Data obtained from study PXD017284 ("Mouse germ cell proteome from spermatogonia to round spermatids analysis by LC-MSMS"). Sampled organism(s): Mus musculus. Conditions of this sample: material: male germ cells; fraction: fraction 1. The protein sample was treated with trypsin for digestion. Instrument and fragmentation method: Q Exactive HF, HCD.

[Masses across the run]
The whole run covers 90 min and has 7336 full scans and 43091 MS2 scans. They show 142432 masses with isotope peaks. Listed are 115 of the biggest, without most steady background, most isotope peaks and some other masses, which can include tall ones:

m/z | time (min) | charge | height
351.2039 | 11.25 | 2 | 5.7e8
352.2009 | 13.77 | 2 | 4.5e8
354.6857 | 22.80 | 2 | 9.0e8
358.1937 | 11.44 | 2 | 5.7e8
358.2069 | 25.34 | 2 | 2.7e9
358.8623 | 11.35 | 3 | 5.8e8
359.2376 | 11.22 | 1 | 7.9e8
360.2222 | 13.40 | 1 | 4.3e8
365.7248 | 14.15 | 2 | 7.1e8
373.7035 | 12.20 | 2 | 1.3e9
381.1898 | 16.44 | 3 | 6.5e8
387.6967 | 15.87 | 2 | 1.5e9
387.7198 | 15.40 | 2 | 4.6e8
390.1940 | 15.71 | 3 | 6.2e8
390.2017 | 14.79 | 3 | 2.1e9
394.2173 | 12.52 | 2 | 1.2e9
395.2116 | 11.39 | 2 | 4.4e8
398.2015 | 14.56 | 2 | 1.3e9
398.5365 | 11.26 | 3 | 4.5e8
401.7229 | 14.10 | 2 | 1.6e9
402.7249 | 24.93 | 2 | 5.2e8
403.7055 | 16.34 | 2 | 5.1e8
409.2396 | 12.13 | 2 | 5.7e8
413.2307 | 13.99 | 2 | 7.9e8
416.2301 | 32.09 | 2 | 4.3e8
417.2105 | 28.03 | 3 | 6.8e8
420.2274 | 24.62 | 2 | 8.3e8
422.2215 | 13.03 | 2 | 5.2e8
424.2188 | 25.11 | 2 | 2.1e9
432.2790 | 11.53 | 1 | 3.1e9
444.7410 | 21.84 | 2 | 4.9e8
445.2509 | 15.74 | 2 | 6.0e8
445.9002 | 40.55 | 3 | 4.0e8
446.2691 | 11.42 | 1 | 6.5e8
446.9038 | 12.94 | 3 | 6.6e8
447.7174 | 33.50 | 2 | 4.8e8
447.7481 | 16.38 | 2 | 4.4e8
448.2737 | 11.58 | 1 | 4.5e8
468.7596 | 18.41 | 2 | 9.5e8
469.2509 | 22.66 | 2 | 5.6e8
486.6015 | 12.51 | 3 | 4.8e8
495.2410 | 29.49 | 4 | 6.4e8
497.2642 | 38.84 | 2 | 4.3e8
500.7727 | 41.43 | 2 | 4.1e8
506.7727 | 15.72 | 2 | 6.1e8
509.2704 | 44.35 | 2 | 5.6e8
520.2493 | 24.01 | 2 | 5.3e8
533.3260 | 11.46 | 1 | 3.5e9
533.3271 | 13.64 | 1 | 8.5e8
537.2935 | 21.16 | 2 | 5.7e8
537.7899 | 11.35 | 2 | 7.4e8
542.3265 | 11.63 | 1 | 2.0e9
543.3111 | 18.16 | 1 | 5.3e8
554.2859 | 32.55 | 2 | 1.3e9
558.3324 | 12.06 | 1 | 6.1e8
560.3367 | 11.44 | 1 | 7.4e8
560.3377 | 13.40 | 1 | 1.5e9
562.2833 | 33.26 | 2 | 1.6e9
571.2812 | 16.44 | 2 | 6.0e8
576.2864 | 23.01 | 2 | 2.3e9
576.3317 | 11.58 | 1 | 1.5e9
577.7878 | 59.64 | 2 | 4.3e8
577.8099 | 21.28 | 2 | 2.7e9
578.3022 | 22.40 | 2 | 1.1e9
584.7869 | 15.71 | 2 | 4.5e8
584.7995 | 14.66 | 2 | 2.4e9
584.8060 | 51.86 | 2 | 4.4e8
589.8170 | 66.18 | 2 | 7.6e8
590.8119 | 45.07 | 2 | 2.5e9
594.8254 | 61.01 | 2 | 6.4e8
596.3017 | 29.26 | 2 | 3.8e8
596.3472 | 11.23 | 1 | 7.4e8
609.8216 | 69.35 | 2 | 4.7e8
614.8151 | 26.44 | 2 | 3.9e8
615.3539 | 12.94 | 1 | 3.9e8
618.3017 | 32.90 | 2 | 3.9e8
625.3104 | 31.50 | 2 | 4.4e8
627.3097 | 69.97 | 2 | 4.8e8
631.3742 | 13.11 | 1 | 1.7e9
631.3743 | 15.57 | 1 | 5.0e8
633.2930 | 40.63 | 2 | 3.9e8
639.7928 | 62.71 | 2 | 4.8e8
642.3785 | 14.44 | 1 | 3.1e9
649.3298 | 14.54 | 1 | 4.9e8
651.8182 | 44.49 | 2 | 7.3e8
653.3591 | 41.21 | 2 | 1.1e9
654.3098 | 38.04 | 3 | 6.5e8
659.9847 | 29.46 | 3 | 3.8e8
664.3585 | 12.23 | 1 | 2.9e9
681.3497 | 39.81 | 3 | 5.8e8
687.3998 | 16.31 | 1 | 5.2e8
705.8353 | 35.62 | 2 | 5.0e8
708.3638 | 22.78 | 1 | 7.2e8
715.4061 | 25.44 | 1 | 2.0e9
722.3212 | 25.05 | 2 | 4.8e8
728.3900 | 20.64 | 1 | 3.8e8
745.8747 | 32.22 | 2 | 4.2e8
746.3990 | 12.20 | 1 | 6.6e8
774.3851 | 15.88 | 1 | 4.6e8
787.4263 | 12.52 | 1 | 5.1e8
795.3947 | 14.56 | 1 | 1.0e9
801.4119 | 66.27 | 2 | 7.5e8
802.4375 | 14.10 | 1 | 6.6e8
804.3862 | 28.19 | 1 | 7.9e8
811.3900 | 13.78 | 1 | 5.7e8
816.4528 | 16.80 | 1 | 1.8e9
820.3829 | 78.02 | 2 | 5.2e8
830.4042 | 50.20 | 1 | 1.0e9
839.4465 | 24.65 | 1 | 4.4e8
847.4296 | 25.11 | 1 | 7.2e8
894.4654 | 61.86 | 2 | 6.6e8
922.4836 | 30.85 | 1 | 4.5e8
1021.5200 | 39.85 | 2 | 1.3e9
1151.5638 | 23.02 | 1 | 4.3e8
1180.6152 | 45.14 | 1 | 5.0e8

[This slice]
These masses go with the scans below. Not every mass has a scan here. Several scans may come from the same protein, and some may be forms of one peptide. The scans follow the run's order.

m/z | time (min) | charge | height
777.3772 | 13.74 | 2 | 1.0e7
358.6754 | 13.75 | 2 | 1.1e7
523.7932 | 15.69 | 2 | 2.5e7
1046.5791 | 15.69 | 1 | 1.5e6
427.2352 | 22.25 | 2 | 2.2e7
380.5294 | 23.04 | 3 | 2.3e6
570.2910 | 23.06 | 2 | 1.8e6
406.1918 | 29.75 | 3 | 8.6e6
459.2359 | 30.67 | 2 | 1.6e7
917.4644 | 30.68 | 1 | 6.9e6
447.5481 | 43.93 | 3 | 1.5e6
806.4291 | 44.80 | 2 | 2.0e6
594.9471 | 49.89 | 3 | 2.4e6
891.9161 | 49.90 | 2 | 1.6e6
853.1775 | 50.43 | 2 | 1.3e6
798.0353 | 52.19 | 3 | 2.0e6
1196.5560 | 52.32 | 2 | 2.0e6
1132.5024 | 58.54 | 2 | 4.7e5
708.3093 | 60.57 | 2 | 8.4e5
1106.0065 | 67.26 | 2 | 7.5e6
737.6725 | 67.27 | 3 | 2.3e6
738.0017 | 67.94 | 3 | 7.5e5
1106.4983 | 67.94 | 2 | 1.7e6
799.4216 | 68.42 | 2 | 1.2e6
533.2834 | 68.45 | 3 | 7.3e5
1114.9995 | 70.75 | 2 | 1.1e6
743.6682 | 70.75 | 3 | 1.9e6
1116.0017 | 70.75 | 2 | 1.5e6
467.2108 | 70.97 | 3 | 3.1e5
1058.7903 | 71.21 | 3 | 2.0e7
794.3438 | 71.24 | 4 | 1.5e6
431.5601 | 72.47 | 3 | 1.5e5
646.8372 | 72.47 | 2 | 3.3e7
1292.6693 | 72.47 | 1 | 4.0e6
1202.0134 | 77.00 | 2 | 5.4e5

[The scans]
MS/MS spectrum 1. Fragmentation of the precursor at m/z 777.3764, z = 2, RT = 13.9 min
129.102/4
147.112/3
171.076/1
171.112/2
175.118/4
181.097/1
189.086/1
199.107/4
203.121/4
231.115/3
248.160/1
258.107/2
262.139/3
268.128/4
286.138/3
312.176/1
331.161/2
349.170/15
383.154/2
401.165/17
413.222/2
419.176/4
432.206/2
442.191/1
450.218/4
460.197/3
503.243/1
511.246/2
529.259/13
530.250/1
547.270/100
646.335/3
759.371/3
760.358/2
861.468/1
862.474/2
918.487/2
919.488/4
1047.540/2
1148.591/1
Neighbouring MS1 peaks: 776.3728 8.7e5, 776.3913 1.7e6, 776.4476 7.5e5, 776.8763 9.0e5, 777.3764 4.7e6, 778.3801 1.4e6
Ranked matches:
* STSETQGPTHLTHR as its M+2 isotope (75%)
* STSETQ(+0.98)GPTHLTHR as its M+1 isotope (10%)
Labelled peaks for the first candidate: y1 at 175.118; y2 at 312.176; y3 at 413.222; y7 at 861.468; y8 at 918.487; b2 at 189.086; y5-NH3 at 646.335; b2-H2O at 171.076; b3-H2O at 258.107; y7 13C at 862.474; y8 13C at 919.488

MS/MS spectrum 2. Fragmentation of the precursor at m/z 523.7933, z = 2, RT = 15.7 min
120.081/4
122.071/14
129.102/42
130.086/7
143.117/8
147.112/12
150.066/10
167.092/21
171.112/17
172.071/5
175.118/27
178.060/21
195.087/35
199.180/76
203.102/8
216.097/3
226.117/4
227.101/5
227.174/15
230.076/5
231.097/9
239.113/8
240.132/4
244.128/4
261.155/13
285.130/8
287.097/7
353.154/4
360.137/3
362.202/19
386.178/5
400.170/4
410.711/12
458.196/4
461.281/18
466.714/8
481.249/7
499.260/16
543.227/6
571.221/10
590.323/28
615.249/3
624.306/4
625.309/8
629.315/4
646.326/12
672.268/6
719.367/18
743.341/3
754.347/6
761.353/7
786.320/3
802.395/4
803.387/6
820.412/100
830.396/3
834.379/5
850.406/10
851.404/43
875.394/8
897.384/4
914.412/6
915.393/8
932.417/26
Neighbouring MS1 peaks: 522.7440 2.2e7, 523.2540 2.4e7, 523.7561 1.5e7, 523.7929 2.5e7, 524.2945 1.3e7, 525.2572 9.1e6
Ranked matches:
* LITEEASKR (99%)
Labelled peaks: y1 at 175.118; y4 at 461.281; y5 at 590.323; y6 at 719.367; y7 at 820.412; y7(2+) at 410.711; b2 at 227.174; y7-H2O at 802.395; y7-NH3 at 803.387; a2 at 199.180; internal-TEE at 360.137

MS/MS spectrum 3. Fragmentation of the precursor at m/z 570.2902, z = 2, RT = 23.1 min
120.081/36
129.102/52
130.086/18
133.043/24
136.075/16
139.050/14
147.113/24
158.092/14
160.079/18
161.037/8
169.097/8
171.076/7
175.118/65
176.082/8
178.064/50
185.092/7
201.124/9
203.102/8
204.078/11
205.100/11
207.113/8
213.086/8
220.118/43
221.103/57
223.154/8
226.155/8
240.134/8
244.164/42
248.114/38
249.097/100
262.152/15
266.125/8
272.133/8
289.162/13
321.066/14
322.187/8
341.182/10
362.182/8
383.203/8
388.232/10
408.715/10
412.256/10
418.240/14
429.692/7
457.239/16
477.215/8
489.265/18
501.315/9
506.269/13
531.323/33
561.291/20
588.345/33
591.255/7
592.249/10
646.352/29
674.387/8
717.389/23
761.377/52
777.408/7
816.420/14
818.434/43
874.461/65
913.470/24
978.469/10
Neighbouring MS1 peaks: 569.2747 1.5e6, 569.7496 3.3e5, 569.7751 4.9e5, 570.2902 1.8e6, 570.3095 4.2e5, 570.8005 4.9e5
Ranked matches:
* QHLDDITAAR (99%)
Labelled peaks: y1 at 175.118; y4 at 418.240; y5 at 531.323; y6 at 646.352; y7 at 761.377; y8 at 874.461; y9(2+) at 506.269; b2 at 266.125; y1-NH3 at 158.092; b2-H2O at 248.114; b2-NH3 at 249.097; b3-NH3 at 362.182; b5-H2O at 591.255; p-H2O(2+) at 561.291
Probable second peptide in the scan: C(+57.02)C(+57.02)TESLVNR, 2+, precursor 569.75. Ions: y2 at 289.162; b2 at 321.066; y3 at 388.232; y4 at 501.315; y5 at 588.345; y6 at 717.389; y7 at 818.434; y8 at 978.469

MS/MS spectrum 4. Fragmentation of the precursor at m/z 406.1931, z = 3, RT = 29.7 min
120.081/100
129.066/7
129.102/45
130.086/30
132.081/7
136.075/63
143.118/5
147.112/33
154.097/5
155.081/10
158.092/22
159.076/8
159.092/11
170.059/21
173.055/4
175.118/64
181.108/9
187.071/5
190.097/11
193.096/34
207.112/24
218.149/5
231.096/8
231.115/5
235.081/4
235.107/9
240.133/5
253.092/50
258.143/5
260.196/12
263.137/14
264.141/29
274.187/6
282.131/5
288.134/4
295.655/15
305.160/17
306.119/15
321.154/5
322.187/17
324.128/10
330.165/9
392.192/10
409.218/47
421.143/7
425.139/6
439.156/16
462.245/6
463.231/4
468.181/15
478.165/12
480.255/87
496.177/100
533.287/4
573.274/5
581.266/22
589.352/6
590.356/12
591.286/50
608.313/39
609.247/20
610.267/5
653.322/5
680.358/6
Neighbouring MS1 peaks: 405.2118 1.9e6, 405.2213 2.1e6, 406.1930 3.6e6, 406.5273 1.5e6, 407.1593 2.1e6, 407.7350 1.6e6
Ranked matches:
* HDADGLQASFR (99%)
Labelled peaks: y1 at 175.118; y2 at 322.187; y3 at 409.218; y4 at 480.255; y5 at 608.313; b2 at 253.092; b3 at 324.128; b4 at 439.156; b5 at 496.177; y1-NH3 at 158.092; y2-NH3 at 305.160; y3-NH3 at 392.192; y4-H2O at 462.245; y4-NH3 at 463.231; y5-NH3 at 591.286; y5-H2O(2+) at 295.655; b2-H2O at 235.081; b3-H2O at 306.119; b4-H2O at 421.143; b5-H2O at 478.165; a5 at 468.181; internal-AS at 159.076; internal-DG at 173.055; internal-DA at 187.071; internal-SF-CO at 207.112; internal-SF at 235.107; Imm-F at 120.081

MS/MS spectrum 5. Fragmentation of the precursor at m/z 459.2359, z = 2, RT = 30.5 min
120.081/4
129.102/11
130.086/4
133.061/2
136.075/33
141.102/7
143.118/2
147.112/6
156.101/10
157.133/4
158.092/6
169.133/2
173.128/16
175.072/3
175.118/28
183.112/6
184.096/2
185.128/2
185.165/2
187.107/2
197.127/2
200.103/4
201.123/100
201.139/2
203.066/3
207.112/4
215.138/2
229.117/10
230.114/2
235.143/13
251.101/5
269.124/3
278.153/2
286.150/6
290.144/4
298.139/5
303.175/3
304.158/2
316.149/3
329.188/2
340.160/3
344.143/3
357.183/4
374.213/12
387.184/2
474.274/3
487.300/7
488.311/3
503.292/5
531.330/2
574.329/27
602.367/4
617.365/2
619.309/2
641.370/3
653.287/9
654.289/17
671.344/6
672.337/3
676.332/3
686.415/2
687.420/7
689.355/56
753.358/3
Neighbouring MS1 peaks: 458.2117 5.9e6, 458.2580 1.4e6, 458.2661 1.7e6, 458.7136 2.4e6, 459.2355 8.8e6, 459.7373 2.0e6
Ranked matches:
* DIDSLAQR (99%)
Labelled peaks: y1 at 175.118; y2 at 303.175; y3 at 374.213; y4 at 487.300; y5 at 574.329; y6 at 689.355; b2 at 229.117; b3 at 344.143; y1-NH3 at 158.092; y2-NH3 at 286.150; y3-NH3 at 357.183; y6-H2O at 671.344; a2 at 201.123; a3 at 316.149; internal-LA-CO at 157.133; internal-DS-CO at 175.072; internal-LA at 185.128; internal-AQ at 200.103; internal-DS at 203.066; internal-DSLA at 387.184

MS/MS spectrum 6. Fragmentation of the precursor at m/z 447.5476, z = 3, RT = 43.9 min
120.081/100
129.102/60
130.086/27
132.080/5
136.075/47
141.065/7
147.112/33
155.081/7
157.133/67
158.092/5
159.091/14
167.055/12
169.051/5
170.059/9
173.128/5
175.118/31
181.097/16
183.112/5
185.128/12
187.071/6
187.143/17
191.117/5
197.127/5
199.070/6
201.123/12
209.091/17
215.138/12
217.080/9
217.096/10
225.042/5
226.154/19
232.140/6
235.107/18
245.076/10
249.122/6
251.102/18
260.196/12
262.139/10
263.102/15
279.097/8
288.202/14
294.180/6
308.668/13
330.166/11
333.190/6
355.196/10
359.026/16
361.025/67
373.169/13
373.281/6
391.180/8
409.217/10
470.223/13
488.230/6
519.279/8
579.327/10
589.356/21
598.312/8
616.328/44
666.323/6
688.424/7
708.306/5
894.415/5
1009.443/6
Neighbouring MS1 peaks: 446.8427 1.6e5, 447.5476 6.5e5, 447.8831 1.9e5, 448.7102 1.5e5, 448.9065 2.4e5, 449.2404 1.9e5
Ranked matches:
* ALFDYDPKEDK (99%)
Labelled peaks: y1 at 147.112; y2 at 262.139; y3 at 391.180; y4 at 519.279; y5 at 616.328; y5(2+) at 308.668; y7 at 894.415; y8 at 1009.443; b2 at 185.128; y1-H2O at 129.102; y1-NH3 at 130.086; y3-H2O at 373.169; y5-H2O at 598.312; a2 at 157.133; internal-PKE at 355.196; internal-DPKE at 470.223; Imm-F at 120.081; Imm-Y at 136.075

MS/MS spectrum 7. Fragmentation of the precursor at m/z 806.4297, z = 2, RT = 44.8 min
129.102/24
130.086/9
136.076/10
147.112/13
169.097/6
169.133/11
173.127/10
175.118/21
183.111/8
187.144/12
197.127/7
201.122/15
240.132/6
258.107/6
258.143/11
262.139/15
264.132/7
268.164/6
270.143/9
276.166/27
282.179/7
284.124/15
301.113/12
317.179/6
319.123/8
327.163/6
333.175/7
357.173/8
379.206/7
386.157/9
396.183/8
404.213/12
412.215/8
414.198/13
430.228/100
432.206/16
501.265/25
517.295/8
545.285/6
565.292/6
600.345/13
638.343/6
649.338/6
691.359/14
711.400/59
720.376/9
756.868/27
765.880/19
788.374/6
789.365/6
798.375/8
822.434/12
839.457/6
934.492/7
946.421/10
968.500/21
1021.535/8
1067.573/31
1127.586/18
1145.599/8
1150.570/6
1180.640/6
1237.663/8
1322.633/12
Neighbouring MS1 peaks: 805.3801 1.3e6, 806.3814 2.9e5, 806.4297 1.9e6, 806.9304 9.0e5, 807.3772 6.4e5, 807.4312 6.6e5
Ranked matches:
* ISSSGIVEQPLAPADK (99%)
Labelled peaks: y1 at 147.112; y2 at 262.139; y3 at 333.175; y4 at 430.228; y5 at 501.265; y7 at 711.400; y8 at 839.457; y9 at 968.500; y10 at 1067.573; y11 at 1180.640; y12 at 1237.663; b2 at 201.122; b5 at 432.206; b6 at 545.285; y1-H2O at 129.102; y1-NH3 at 130.086; y4-H2O at 412.215; y8-NH3 at 822.434; b2-H2O at 183.111; b3-H2O at 270.143; b4-H2O at 357.173; b5-H2O at 414.198; a2 at 173.127; a5 at 404.213; a6 at 517.295; internal-AP at 169.097; internal-APA at 240.132; internal-EQ at 258.107; internal-SGI at 258.143; internal-PLA at 282.179; internal-PAD at 284.124; internal-SSSG at 319.123; internal-PLAPAD at 565.292
Probable second peptide in the scan: QYGDESTLAFQQAR, 2+, precursor 807.38. Ions: y1 at 175.118; y5 at 649.338; y6 at 720.376; y9 at 1021.535; y12 at 1322.633

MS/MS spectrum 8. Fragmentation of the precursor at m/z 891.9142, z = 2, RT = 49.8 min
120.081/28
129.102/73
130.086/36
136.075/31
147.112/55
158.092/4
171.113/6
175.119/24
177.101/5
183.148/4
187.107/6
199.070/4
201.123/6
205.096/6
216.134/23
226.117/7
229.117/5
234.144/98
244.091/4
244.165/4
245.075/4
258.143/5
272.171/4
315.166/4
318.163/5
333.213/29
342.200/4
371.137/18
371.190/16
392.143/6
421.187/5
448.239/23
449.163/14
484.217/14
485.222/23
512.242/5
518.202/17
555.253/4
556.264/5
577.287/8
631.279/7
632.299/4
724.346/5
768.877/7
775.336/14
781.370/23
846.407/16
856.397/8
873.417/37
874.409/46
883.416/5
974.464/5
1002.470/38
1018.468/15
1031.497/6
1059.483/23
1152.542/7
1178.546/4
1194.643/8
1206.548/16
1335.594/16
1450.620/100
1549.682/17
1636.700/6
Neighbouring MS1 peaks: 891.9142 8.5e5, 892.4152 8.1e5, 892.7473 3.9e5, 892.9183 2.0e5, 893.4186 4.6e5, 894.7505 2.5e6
Ranked matches:
* MDRDLGSVQGFEDVSK (99%)
Labelled peaks: y1 at 147.112; y2 at 234.144; y3 at 333.213; y4 at 448.239; y5 at 577.287; y6 at 724.346; y7 at 781.370; y11 at 1152.542; y14(2+) at 768.877; b4 at 518.202; b5 at 631.279; b7 at 775.336; b8 at 874.409; b9 at 1002.470; b10 at 1059.483; b11 at 1206.548; b12 at 1335.594; b13 at 1450.620; b14 at 1549.682; b15 at 1636.700; y1-H2O at 129.102; y1-NH3 at 130.086; y2-H2O at 216.134; b8-H2O at 856.397; a8 at 846.407; a9 at 974.464; p-NH3(2+) at 883.416; internal-LG at 171.113; internal-GF-CO at 177.101; internal-SV at 187.107; internal-DL-CO at 201.123; internal-GF at 205.096; internal-DL at 229.117; internal-ED at 245.075; internal-LGS at 258.143; internal-SVQ at 315.166; internal-FED at 392.143; internal-GFED at 449.163; Imm-F at 120.081

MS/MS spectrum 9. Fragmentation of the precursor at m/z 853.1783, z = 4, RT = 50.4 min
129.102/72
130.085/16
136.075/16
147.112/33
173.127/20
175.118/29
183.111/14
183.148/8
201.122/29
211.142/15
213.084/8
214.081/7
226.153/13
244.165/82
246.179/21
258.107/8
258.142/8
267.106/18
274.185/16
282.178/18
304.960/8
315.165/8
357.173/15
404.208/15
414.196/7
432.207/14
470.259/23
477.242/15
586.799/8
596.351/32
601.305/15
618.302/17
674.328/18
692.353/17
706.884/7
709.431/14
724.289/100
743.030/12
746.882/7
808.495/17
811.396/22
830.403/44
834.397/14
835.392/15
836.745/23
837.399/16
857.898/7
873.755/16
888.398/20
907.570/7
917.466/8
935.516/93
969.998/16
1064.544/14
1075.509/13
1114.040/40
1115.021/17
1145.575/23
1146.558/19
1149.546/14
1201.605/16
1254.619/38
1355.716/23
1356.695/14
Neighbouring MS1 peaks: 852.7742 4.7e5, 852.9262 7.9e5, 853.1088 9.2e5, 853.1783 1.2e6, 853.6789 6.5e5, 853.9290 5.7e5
Ranked matches:
* ISSSGIVEQPLAPADKTPGTEEREEIPSEDVK as its M+1 isotope (90%)
Labelled peaks: y1 at 147.112; y2 at 246.179; y6 at 674.328; y10 at 1201.605; y10(2+) at 601.305; y15(2+) at 857.898; y20(2+) at 1114.040; y20(3+) at 743.030; y21(2+) at 1149.546; y23(2+) at 1254.619; y23(3+) at 836.745; b2 at 201.122; b5 at 432.207; y1-H2O at 129.102; y1-NH3 at 130.085; b2-H2O at 183.111; b4-H2O at 357.173; b5-H2O at 414.196; a2 at 173.127; internal-SGI at 258.142; internal-PLA at 282.178; internal-ADK at 315.165; internal-IVEQ at 470.259

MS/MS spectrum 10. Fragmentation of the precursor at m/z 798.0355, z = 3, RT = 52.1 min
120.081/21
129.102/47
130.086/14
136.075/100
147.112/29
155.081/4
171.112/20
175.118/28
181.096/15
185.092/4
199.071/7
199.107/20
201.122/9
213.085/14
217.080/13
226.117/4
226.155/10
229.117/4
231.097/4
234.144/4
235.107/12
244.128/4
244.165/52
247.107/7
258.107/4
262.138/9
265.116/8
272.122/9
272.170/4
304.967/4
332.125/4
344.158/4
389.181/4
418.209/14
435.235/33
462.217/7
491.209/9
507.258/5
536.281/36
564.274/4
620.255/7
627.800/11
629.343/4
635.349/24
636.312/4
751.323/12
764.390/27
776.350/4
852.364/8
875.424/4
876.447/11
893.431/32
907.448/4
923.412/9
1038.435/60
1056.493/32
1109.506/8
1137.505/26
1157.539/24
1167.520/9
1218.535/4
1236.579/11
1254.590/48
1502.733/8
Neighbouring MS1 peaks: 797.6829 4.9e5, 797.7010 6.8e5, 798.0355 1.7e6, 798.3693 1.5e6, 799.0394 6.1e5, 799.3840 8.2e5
Ranked matches:
* KSEQYDTADVPTYEEVTPYR as its M+1 isotope (99%)
Labelled peaks: y1 at 175.118; y3 at 435.235; y4 at 536.281; y5 at 635.349; y6 at 764.390; y7 at 893.431; y8 at 1056.493; y9 at 1157.539; y10 at 1254.590; y10(2+) at 627.800; b6 at 751.323; b7 at 852.364; b8 at 923.412; b9 at 1038.435; b10 at 1137.505; y3-NH3 at 418.209; y7-H2O at 875.424; y10-H2O at 1236.579; b2-NH3 at 199.107; a10 at 1109.506; internal-SE-H2O at 199.071; internal-VT at 201.122; internal-SE at 217.080; internal-EV at 229.117; internal-TY-H2O at 247.107; internal-EQ at 258.107; internal-TY at 265.116; internal-PTYE at 491.209; internal-PTYEE at 620.255; Imm-Y at 136.075

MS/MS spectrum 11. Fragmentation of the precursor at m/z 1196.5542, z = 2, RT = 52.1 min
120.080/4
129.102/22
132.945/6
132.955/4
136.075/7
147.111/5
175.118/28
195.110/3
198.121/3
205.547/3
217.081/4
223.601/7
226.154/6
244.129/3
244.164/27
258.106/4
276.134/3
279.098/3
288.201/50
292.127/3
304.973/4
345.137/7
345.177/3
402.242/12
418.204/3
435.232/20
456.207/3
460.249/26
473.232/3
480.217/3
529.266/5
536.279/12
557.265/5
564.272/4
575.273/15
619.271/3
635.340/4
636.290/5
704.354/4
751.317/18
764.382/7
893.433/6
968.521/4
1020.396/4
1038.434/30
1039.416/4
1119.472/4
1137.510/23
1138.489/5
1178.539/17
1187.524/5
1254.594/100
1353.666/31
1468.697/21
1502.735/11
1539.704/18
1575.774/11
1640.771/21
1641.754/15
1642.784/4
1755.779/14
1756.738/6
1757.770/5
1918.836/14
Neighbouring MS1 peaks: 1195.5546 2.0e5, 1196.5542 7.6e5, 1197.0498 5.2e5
Ranked matches:
* KSEQYDTADVPTYEEVTPYR as its M+1 isotope (99%)
Labelled peaks: y1 at 175.118; y3 at 435.232; y4 at 536.279; y5 at 635.340; y6 at 764.382; y7 at 893.433; y10 at 1254.594; y11 at 1353.666; y12 at 1468.697; y13 at 1539.704; y14 at 1640.771; y15 at 1755.779; y16 at 1918.836; b3 at 345.177; b4 at 473.232; b5 at 636.290; b6 at 751.317; b9 at 1038.434; b10 at 1137.510; b15 at 1756.738; y3-NH3 at 418.204; b2-H2O at 198.121; b4-NH3 at 456.207; b5-NH3 at 619.271; b10-H2O at 1119.472; p-NH3(2+) at 1187.524; internal-SE at 217.081; internal-EQ at 258.106; internal-QY at 292.127; internal-SEQ at 345.137; Imm-Y at 136.075

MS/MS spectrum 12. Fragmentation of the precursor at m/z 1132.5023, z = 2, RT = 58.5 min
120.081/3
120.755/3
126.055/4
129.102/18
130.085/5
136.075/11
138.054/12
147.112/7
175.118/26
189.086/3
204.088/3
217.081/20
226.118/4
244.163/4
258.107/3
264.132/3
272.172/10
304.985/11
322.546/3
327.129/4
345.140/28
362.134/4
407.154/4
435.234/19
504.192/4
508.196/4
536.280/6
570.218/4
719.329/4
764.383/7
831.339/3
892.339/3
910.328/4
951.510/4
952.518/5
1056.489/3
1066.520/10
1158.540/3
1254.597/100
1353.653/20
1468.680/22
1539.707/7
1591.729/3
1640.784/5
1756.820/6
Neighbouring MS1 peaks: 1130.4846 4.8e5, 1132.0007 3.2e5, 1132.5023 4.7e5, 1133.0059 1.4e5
Ranked matches:
* SEQYDTADVPTYEEVTPYR as its M+1 isotope (99%)
Labelled peaks: y1 at 175.118; y3 at 435.234; y4 at 536.280; y6 at 764.383; y8 at 1056.489; y10 at 1254.597; y11 at 1353.653; y12 at 1468.680; y13 at 1539.707; y14 at 1640.784; b2 at 217.081; b3 at 345.140; b4 at 508.196; b8 at 910.328; b3-H2O at 327.129; b8-H2O at 892.339; a2 at 189.086; internal-EQ at 258.107; internal-QYD at 407.154; Imm-Y at 136.075

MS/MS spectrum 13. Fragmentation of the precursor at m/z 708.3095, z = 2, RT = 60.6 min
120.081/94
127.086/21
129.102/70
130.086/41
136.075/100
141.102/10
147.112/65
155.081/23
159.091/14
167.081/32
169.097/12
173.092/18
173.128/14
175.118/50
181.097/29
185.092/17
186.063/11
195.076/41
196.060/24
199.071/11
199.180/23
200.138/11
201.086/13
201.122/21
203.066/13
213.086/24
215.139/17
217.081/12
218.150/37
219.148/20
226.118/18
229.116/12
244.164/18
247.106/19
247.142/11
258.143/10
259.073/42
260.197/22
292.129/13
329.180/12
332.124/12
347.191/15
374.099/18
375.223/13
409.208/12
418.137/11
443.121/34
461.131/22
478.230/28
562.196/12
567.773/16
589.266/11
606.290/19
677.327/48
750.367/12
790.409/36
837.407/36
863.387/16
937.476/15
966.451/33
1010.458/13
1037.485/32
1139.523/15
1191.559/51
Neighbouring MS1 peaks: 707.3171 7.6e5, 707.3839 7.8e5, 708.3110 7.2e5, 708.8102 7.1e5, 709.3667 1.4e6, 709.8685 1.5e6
Ranked matches:
* EM(+15.99)DSFLAQMEAK (99%)
Labelled peaks: y1 at 147.112; y2 at 218.150; y3 at 347.191; y4 at 478.230; y5 at 606.290; y6 at 677.327; y7 at 790.409; y8 at 937.476; y10 at 1139.523; y1-H2O at 129.102; y1-NH3 at 130.086; y2-H2O at 200.138; y2-NH3 at 201.122; y3-H2O at 329.180; y5-NH3 at 589.266; b2-CH4SO at 213.086; b2-H2O at 259.073; b3-H2O at 374.099; b4-H2O at 461.131; internal-MEA at 332.124; Imm-F at 120.081

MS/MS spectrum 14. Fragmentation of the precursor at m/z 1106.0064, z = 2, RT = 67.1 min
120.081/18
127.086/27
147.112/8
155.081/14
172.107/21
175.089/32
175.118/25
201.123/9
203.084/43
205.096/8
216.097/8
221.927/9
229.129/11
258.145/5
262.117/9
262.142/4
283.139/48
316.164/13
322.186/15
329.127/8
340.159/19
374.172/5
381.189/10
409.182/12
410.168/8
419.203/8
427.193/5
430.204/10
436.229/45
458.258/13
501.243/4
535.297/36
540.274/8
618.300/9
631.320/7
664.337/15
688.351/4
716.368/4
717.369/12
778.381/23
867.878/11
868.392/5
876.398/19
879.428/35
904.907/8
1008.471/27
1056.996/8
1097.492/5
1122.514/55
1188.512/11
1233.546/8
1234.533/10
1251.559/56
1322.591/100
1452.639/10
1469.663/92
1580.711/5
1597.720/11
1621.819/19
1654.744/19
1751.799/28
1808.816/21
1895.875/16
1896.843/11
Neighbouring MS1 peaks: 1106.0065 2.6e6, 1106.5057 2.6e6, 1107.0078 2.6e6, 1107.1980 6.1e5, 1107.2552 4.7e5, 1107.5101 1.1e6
Ranked matches:
* AMLSGPGQFAENETNEVNFR (99%)
Labelled peaks: y1 at 175.118; y2 at 322.186; y3 at 436.229; y4 at 535.297; y5 at 664.337; y6 at 778.381; y7 at 879.428; y8 at 1008.471; y9 at 1122.514; y10 at 1251.559; y11 at 1322.591; y12 at 1469.663; y13 at 1597.720; y14 at 1654.744; y15 at 1751.799; y15(2+) at 876.398; y16 at 1808.816; y16(2+) at 904.907; b2 at 203.084; b3 at 316.164; y3-NH3 at 419.203; y10-H2O at 1233.546; y10-NH3 at 1234.533; y12-NH3 at 1452.639; y15-NH3(2+) at 867.878; a2 at 175.089; p-NH3(2+) at 1097.492; internal-GP-CO at 127.086; internal-GP at 155.081; internal-LS at 201.123; internal-TN at 216.097; internal-LSG at 258.145; internal-NF at 262.117; internal-PGQ at 283.139; internal-GPGQ at 340.159; internal-PGQF at 430.204; internal-PGQFA at 501.243; Imm-F at 120.081

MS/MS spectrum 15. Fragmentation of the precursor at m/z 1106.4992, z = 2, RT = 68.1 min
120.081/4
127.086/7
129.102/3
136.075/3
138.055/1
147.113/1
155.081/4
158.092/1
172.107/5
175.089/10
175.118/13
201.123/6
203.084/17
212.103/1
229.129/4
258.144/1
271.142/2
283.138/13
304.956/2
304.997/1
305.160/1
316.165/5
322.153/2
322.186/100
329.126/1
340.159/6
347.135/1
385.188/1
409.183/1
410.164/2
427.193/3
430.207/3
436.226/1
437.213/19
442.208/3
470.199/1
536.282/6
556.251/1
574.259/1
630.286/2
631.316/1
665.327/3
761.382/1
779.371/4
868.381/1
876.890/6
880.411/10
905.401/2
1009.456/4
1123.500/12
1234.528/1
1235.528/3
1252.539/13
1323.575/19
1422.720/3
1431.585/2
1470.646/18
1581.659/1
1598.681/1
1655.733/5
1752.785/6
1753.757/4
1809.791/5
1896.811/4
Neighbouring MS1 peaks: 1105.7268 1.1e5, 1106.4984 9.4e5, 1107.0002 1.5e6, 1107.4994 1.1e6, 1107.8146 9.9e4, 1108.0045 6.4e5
Against scan 14, this peptide measures about 0.99 Da heavier. Recurring here: that scan's b2, b3, y1 and y2. Moved by the same mass: that scan's y3 to 437.213, y4 to 536.282, y5 to 665.327, y6 to 779.371, y7 to 880.411.
Ranked matches:
* AMLSGPGQFAENETNEVN(+0.98)FR (99%)
Labelled peaks: y1 at 175.118; y2 at 322.186; y3 at 437.213; y4 at 536.282; y5 at 665.327; y6 at 779.371; y7 at 880.411; y8 at 1009.456; y9 at 1123.500; y10 at 1252.539; y11 at 1323.575; y12 at 1470.646; y13 at 1598.681; y14 at 1655.733; y15 at 1752.785; y15(2+) at 876.890; y16 at 1809.791; y16(2+) at 905.401; y17 at 1896.811; b2 at 203.084; b3 at 316.165; y1-NH3 at 158.092; y2-NH3 at 305.160; y10-H2O at 1234.528; y10-NH3 at 1235.528; y13-NH3 at 1581.659; y15-NH3(2+) at 868.381; b4-H2O at 385.188; b5-H2O at 442.208; a2 at 175.089; internal-GP-CO at 127.086; internal-GP at 155.081; internal-LS at 201.123; internal-GPG at 212.103; internal-LSG at 258.144; internal-PGQ at 283.138; internal-GPGQ at 340.159; internal-PGQF at 430.207; internal-PGQFAE at 630.286; Imm-F at 120.081

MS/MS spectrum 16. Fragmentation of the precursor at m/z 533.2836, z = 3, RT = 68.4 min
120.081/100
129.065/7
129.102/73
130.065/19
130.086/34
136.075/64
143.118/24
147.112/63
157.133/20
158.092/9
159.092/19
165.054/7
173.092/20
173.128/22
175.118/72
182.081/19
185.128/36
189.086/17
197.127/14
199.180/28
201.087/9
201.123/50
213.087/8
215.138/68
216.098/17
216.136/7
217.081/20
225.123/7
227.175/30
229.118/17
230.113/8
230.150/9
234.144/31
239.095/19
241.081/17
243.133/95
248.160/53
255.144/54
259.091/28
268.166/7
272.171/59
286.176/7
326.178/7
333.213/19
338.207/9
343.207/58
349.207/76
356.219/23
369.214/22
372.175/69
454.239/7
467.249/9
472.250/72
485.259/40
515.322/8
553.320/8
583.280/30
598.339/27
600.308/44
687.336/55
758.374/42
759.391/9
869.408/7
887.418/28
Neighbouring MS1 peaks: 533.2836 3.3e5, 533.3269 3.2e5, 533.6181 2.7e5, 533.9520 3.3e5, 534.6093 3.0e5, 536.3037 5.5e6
Ranked matches:
* LEELLLEASQEAPR (99%)
Labelled peaks: y1 at 175.118; y2 at 272.171; y3 at 343.207; y4 at 472.250; y5 at 600.308; y6 at 687.336; y7 at 758.374; y8 at 887.418; b2 at 243.133; b3 at 372.175; b4 at 485.259; b5 at 598.339; y1-NH3 at 158.092; y2-NH3 at 255.144; y3-NH3 at 326.178; y4-H2O at 454.239; y5-NH3 at 583.280; y8-H2O at 869.408; b2-H2O at 225.123; b4-H2O at 467.249; a2 at 215.138; internal-EA-CO at 173.092; internal-LL-CO at 199.180; internal-EA at 201.087; internal-SQ at 216.098; internal-LL at 227.175; internal-EE-H2O at 241.081; internal-EE at 259.091; internal-ELL-H2O at 338.207; internal-ELL at 356.219

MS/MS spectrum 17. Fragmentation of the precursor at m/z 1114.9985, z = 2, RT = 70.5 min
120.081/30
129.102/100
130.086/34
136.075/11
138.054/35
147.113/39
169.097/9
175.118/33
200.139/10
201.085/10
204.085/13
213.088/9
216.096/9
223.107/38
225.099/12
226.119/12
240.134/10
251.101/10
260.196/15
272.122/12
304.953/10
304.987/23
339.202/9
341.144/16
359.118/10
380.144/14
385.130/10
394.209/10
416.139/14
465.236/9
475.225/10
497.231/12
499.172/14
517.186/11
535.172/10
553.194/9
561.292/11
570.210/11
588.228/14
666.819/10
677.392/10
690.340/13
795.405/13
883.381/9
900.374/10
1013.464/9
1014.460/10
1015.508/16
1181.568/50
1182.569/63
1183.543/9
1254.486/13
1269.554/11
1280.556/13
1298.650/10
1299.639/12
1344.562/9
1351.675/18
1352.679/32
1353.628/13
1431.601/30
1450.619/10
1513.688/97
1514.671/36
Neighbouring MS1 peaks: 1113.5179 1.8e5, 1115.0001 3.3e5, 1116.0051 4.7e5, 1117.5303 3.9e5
Ranked matches:
* DDQGTAKPFTEEDFQEMIK (99%)
Labelled peaks: y1 at 147.113; y2 at 260.196; y6 at 795.405; y10 at 1269.554; y12 at 1513.688; b3 at 359.118; b4 at 416.139; b5 at 517.186; b6 at 588.228; y1-H2O at 129.102; y1-NH3 at 130.086; b5-H2O at 499.172; b6-H2O at 570.210; Imm-F at 120.081

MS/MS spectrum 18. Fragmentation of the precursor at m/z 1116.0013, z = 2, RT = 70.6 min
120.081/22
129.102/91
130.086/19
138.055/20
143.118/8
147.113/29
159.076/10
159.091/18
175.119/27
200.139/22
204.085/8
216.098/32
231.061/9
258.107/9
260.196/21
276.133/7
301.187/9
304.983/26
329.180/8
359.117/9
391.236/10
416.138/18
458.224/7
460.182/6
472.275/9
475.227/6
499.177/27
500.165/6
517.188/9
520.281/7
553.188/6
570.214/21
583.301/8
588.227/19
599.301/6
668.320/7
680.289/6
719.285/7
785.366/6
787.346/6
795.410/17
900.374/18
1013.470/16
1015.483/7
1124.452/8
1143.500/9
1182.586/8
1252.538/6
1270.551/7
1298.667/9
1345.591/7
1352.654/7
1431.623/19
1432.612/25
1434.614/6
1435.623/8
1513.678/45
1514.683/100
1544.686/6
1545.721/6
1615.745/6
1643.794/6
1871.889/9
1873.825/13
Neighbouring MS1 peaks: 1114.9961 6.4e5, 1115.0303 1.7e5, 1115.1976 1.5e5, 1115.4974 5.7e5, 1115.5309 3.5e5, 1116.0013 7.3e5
Ranked matches:
* DDQGTAKPFTEEDFQEMIK as its M+2 isotope (99%)
Labelled peaks: y1 at 147.113; y2 at 260.196; y3 at 391.236; y4 at 520.281; y6 at 795.410; y12 at 1513.678; b2 at 231.061; b3 at 359.117; b4 at 416.138; b5 at 517.188; b6 at 588.227; b13 at 1434.614; y1-H2O at 129.102; y1-NH3 at 130.086; y10-NH3 at 1252.538; b5-H2O at 499.177; b5-NH3 at 500.165; b6-H2O at 570.214; internal-TAK at 301.187; internal-PFTEED at 719.285; Imm-F at 120.081; b13 13C at 1435.623; y12 13C at 1514.683

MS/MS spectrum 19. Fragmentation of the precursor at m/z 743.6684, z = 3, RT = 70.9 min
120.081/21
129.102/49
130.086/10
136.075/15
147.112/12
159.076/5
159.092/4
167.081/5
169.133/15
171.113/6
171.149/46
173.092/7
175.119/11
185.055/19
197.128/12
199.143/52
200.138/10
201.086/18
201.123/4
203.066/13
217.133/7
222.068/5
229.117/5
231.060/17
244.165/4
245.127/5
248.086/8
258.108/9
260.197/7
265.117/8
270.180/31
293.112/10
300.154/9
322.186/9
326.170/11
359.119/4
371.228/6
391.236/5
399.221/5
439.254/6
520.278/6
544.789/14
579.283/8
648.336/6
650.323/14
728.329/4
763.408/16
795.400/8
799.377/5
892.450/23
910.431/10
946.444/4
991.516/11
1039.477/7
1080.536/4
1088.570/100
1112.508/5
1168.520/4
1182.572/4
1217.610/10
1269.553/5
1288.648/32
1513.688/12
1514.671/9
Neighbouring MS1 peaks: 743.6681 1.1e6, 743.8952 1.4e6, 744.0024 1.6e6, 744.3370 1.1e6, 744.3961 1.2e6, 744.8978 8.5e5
The same neutral mass as scan 17, in a different charge state and at about the same time. Recurring here: that scan's b3, y1, y2, y6, y10 and y12.
Ranked matches:
* DDQGTAKPFTEEDFQEMIK (99%)
Labelled peaks: y1 at 147.112; y2 at 260.197; y3 at 391.236; y4 at 520.278; y5 at 648.336; y6 at 795.400; y7 at 910.431; y8 at 1039.477; y9 at 1168.520; y10 at 1269.553; y12 at 1513.688; b2 at 231.060; b3 at 359.119; y1-H2O at 129.102; y1-NH3 at 130.086; a2 at 203.066; Imm-F at 120.081

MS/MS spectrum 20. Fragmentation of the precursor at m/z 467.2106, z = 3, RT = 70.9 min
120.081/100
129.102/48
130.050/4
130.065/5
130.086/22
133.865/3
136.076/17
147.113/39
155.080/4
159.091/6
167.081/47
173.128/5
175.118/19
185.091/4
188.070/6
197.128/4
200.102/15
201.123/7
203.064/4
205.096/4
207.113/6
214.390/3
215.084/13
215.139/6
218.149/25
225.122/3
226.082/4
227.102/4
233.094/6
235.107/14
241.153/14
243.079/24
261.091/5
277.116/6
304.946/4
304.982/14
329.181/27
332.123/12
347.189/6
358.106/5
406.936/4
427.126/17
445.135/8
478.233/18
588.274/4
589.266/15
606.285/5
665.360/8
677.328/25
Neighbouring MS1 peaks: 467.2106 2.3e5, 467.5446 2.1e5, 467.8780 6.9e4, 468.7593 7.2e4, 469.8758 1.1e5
Relative to scan 13, this peptide measures about 15.99 Da lighter. Recurring here: that scan's y1, y2, y3, y4, y5 and y6.
Ranked matches:
* EMDSFLAQMEAK (99%)
Labelled peaks: y1 at 147.113; y2 at 218.149; y3 at 347.189; y4 at 478.233; y5 at 606.285; y6 at 677.328; b2 at 261.091; y1-H2O at 129.102; y1-NH3 at 130.086; y2-NH3 at 201.123; y3-H2O at 329.181; y5-H2O at 588.274; y5-NH3 at 589.266; b2-H2O at 243.079; b3-H2O at 358.106; b4-H2O at 445.135; a2 at 233.094; internal-AQ at 200.102; internal-DS at 203.064; internal-SF-CO at 207.113; internal-SF at 235.107; Imm-F at 120.081

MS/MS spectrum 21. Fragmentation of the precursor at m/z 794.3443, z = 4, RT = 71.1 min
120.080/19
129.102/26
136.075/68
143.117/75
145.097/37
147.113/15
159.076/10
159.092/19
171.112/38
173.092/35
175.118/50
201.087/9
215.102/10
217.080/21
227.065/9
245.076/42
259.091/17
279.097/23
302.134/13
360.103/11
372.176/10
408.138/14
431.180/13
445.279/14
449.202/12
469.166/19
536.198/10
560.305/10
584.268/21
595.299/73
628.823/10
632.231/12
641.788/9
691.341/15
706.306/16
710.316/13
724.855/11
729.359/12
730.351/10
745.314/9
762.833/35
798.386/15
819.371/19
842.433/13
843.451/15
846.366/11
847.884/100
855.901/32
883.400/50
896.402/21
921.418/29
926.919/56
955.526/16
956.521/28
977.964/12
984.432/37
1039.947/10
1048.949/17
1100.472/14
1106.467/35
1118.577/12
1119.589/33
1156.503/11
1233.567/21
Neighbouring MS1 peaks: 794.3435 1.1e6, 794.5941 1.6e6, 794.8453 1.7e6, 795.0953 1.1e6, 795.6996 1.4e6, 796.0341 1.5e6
Ranked matches:
* AVYDEQGTVDEDSAGLNQDRDWDAYWR (99%)
Labelled peaks: y1 at 175.118; y4 at 595.299; y6 at 896.402; y8(2+) at 584.268; y9(2+) at 641.788; y11(2+) at 762.833; y12(2+) at 819.371; y13(2+) at 847.884; y14(2+) at 883.400; y15(2+) at 926.919; y16(2+) at 984.432; y17(2+) at 1048.949; y18(2+) at 1106.467; b2 at 171.112; b4 at 449.202; b6 at 706.306; y17-H2O(2+) at 1039.947; b7-H2O at 745.314; b8-H2O at 846.366; a2 at 143.117; internal-GT at 159.076; internal-VD at 215.102; internal-DE-CO at 217.080; internal-DE-H2O at 227.065; internal-DE at 245.076; internal-YD at 279.097; internal-DED at 360.103; internal-YDE at 408.138; internal-YDEQ at 536.198; Imm-Y at 136.075; Imm-W at 159.092

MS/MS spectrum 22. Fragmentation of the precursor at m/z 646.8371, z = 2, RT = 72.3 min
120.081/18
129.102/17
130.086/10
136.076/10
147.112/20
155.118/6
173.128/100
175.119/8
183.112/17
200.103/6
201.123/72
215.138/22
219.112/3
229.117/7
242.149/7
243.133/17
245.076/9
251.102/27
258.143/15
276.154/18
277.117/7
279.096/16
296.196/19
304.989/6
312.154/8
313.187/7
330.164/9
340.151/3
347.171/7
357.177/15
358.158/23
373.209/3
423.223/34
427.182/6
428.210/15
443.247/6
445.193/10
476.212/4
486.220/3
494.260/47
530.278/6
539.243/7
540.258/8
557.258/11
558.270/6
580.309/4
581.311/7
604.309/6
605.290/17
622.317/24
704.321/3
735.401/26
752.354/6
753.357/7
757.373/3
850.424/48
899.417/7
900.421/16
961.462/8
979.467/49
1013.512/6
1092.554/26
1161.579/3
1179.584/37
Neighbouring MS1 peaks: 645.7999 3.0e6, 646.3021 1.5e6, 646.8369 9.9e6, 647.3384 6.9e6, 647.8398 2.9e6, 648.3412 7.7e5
Ranked matches:
* ISLEDIQAFEK (99%)
Labelled peaks: y1 at 147.112; y2 at 276.154; y3 at 423.223; y4 at 494.260; y5 at 622.317; y6 at 735.401; y7 at 850.424; y8 at 979.467; y9 at 1092.554; y10 at 1179.584; b2 at 201.123; b4 at 443.247; b5 at 558.270; y1-H2O at 129.102; y1-NH3 at 130.086; y2-H2O at 258.143; y5-H2O at 604.309; y5-NH3 at 605.290; y8-H2O at 961.462; y10-H2O at 1161.579; b2-H2O at 183.112; b3-H2O at 296.196; b5-H2O at 540.258; a2 at 173.128; a5 at 530.278; internal-QA at 200.103; internal-LE-CO at 215.138; internal-AF at 219.112; internal-DI at 229.117; internal-IQ at 242.149; internal-LE at 243.133; internal-ED at 245.076; internal-FE at 277.117; internal-SLE-H2O at 312.154; internal-IQA at 313.187; internal-SLE at 330.164; internal-LED-H2O at 340.151; internal-QAF at 347.171; internal-DIQ at 357.177; internal-LED at 358.158; internal-DIQA at 428.210; internal-SLED at 445.193; internal-QAFE at 476.212; internal-EDIQ at 486.220; Imm-F at 120.081

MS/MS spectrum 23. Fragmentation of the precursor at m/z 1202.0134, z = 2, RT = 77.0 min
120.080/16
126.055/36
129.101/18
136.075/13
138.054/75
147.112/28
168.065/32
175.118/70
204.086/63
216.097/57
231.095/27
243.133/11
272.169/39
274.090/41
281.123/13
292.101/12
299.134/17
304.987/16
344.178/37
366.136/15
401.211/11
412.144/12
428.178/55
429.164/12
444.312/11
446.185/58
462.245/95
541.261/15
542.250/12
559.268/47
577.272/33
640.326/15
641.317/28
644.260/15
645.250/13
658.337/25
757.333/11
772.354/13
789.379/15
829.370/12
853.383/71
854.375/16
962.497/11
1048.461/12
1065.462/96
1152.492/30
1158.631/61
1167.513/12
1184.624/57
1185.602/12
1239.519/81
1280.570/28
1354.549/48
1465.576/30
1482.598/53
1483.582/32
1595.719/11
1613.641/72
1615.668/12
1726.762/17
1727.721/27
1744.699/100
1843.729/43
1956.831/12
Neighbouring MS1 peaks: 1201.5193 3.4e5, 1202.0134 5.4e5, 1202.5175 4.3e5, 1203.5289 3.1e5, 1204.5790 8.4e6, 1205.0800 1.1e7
Ranked matches:
* GDM(+15.99)DQIMESVLC(+57.02)VQYTDEPR as its M+1 isotope (40%)
* GDMDQIM(+15.99)ESVLC(+57.02)VQYTDEPR as its M+1 isotope (25%)
* something unlisted (35%)
Labelled peaks for the first candidate: y1 at 175.118; y2 at 272.169; y3 at 401.211; y9 at 1167.513; y10 at 1280.570; y13 at 1595.719; y14 at 1726.762; Imm-Y at 136.075

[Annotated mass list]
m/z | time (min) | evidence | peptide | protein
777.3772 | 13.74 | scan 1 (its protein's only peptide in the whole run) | STSETQGPTHLTHR as its M+2 isotope (uncertain) | Polr2m (rests on one peptide)
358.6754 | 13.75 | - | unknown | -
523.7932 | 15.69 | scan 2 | LITEEASKR | Idh3a
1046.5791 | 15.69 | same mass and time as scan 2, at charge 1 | LITEEASKR | Idh3a
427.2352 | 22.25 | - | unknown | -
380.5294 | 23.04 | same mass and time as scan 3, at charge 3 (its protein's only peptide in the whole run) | QHLDDITAAR | Polr2m (rests on one peptide)
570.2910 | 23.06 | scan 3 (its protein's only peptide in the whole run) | QHLDDITAAR | Polr2m (rests on one peptide)
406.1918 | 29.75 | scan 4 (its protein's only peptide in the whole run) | HDADGLQASFR | Rnaseh2c (rests on one peptide)
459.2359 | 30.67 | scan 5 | DIDSLAQR | Lman1
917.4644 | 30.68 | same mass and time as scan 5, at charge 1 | DIDSLAQR | Lman1
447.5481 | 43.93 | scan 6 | ALFDYDPKEDK | Mpp7
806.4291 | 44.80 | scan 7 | ISSSGIVEQPLAPADK | Tmtc3
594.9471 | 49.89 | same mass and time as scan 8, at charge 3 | MDRDLGSVQGFEDVSK | Zc3h13
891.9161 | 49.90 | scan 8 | MDRDLGSVQGFEDVSK | Zc3h13
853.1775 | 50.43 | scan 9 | ISSSGIVEQPLAPADKTPGTEEREEIPSEDVK as its M+1 isotope | Tmtc3
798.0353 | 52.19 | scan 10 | KSEQYDTADVPTYEEVTPYR as its M+1 isotope | Mpp7
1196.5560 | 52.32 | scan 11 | KSEQYDTADVPTYEEVTPYR as its M+1 isotope | Mpp7
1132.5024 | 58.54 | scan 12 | SEQYDTADVPTYEEVTPYR as its M+1 isotope | Mpp7
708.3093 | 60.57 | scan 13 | EM(+15.99)DSFLAQMEAK | Dnajc9
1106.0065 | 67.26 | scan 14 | AMLSGPGQFAENETNEVNFR | Eloc
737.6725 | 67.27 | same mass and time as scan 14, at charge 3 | AMLSGPGQFAENETNEVNFR | Eloc
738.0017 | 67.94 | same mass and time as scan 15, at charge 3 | AMLSGPGQFAENETNEVN(+0.98)FR | Eloc
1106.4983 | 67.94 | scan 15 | AMLSGPGQFAENETNEVN(+0.98)FR | Eloc
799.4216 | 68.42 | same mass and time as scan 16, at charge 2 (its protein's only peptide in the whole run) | LEELLLEASQEAPR | Ppp1r37 (rests on one peptide)
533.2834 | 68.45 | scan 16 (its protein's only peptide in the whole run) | LEELLLEASQEAPR | Ppp1r37 (rests on one peptide)
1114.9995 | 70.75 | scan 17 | DDQGTAKPFTEEDFQEMIK | Mpp7
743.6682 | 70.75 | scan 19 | DDQGTAKPFTEEDFQEMIK | Mpp7
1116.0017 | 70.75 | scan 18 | DDQGTAKPFTEEDFQEMIK as its M+2 isotope | Mpp7
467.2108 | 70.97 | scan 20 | EMDSFLAQMEAK | Dnajc9
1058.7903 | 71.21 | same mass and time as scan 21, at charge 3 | AVYDEQGTVDEDSAGLNQDRDWDAYWR | Dnajc9
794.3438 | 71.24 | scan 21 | AVYDEQGTVDEDSAGLNQDRDWDAYWR | Dnajc9
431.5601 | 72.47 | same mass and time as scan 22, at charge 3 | ISLEDIQAFEK | Dnajc9
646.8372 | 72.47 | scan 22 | ISLEDIQAFEK | Dnajc9
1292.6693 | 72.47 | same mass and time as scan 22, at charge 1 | ISLEDIQAFEK | Dnajc9
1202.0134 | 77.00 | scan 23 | GDM(+15.99)DQIMESVLC(+57.02)VQYTDEPR as its M+1 isotope (only a guess) | Dnajc9, if the peptide is right

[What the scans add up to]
- Scans 1 and 3: 2 peptides of DNA-directed RNA polymerase II subunit GRINL1A (Polr2m, Q6P6I6). These scans cover residues 125-138 and 281-290 of its 366 residues.
- Scans 6, 10, 11, 12, 17, 18 and 19: 4 peptides of MAGUK p55 subfamily member 7 (Mpp7, Q8BVD5). These scans cover residues 235-245, 342-361 and 508-526 of its 576 residues.
- Scans 7 and 9: 2 peptides of Protein O-mannosyl-transferase TMTC3 (Tmtc3, Q8BRH0). These scans cover residues 823-854 of its 920 residues.
- Scans 13, 20, 21 and 22: 3 peptides of DnaJ homolog subfamily C member 9 (Dnajc9, Q91WN1). These scans cover residues 76-102, 108-118 and 230-241 of its 259 residues. Scan 23 may belong here too.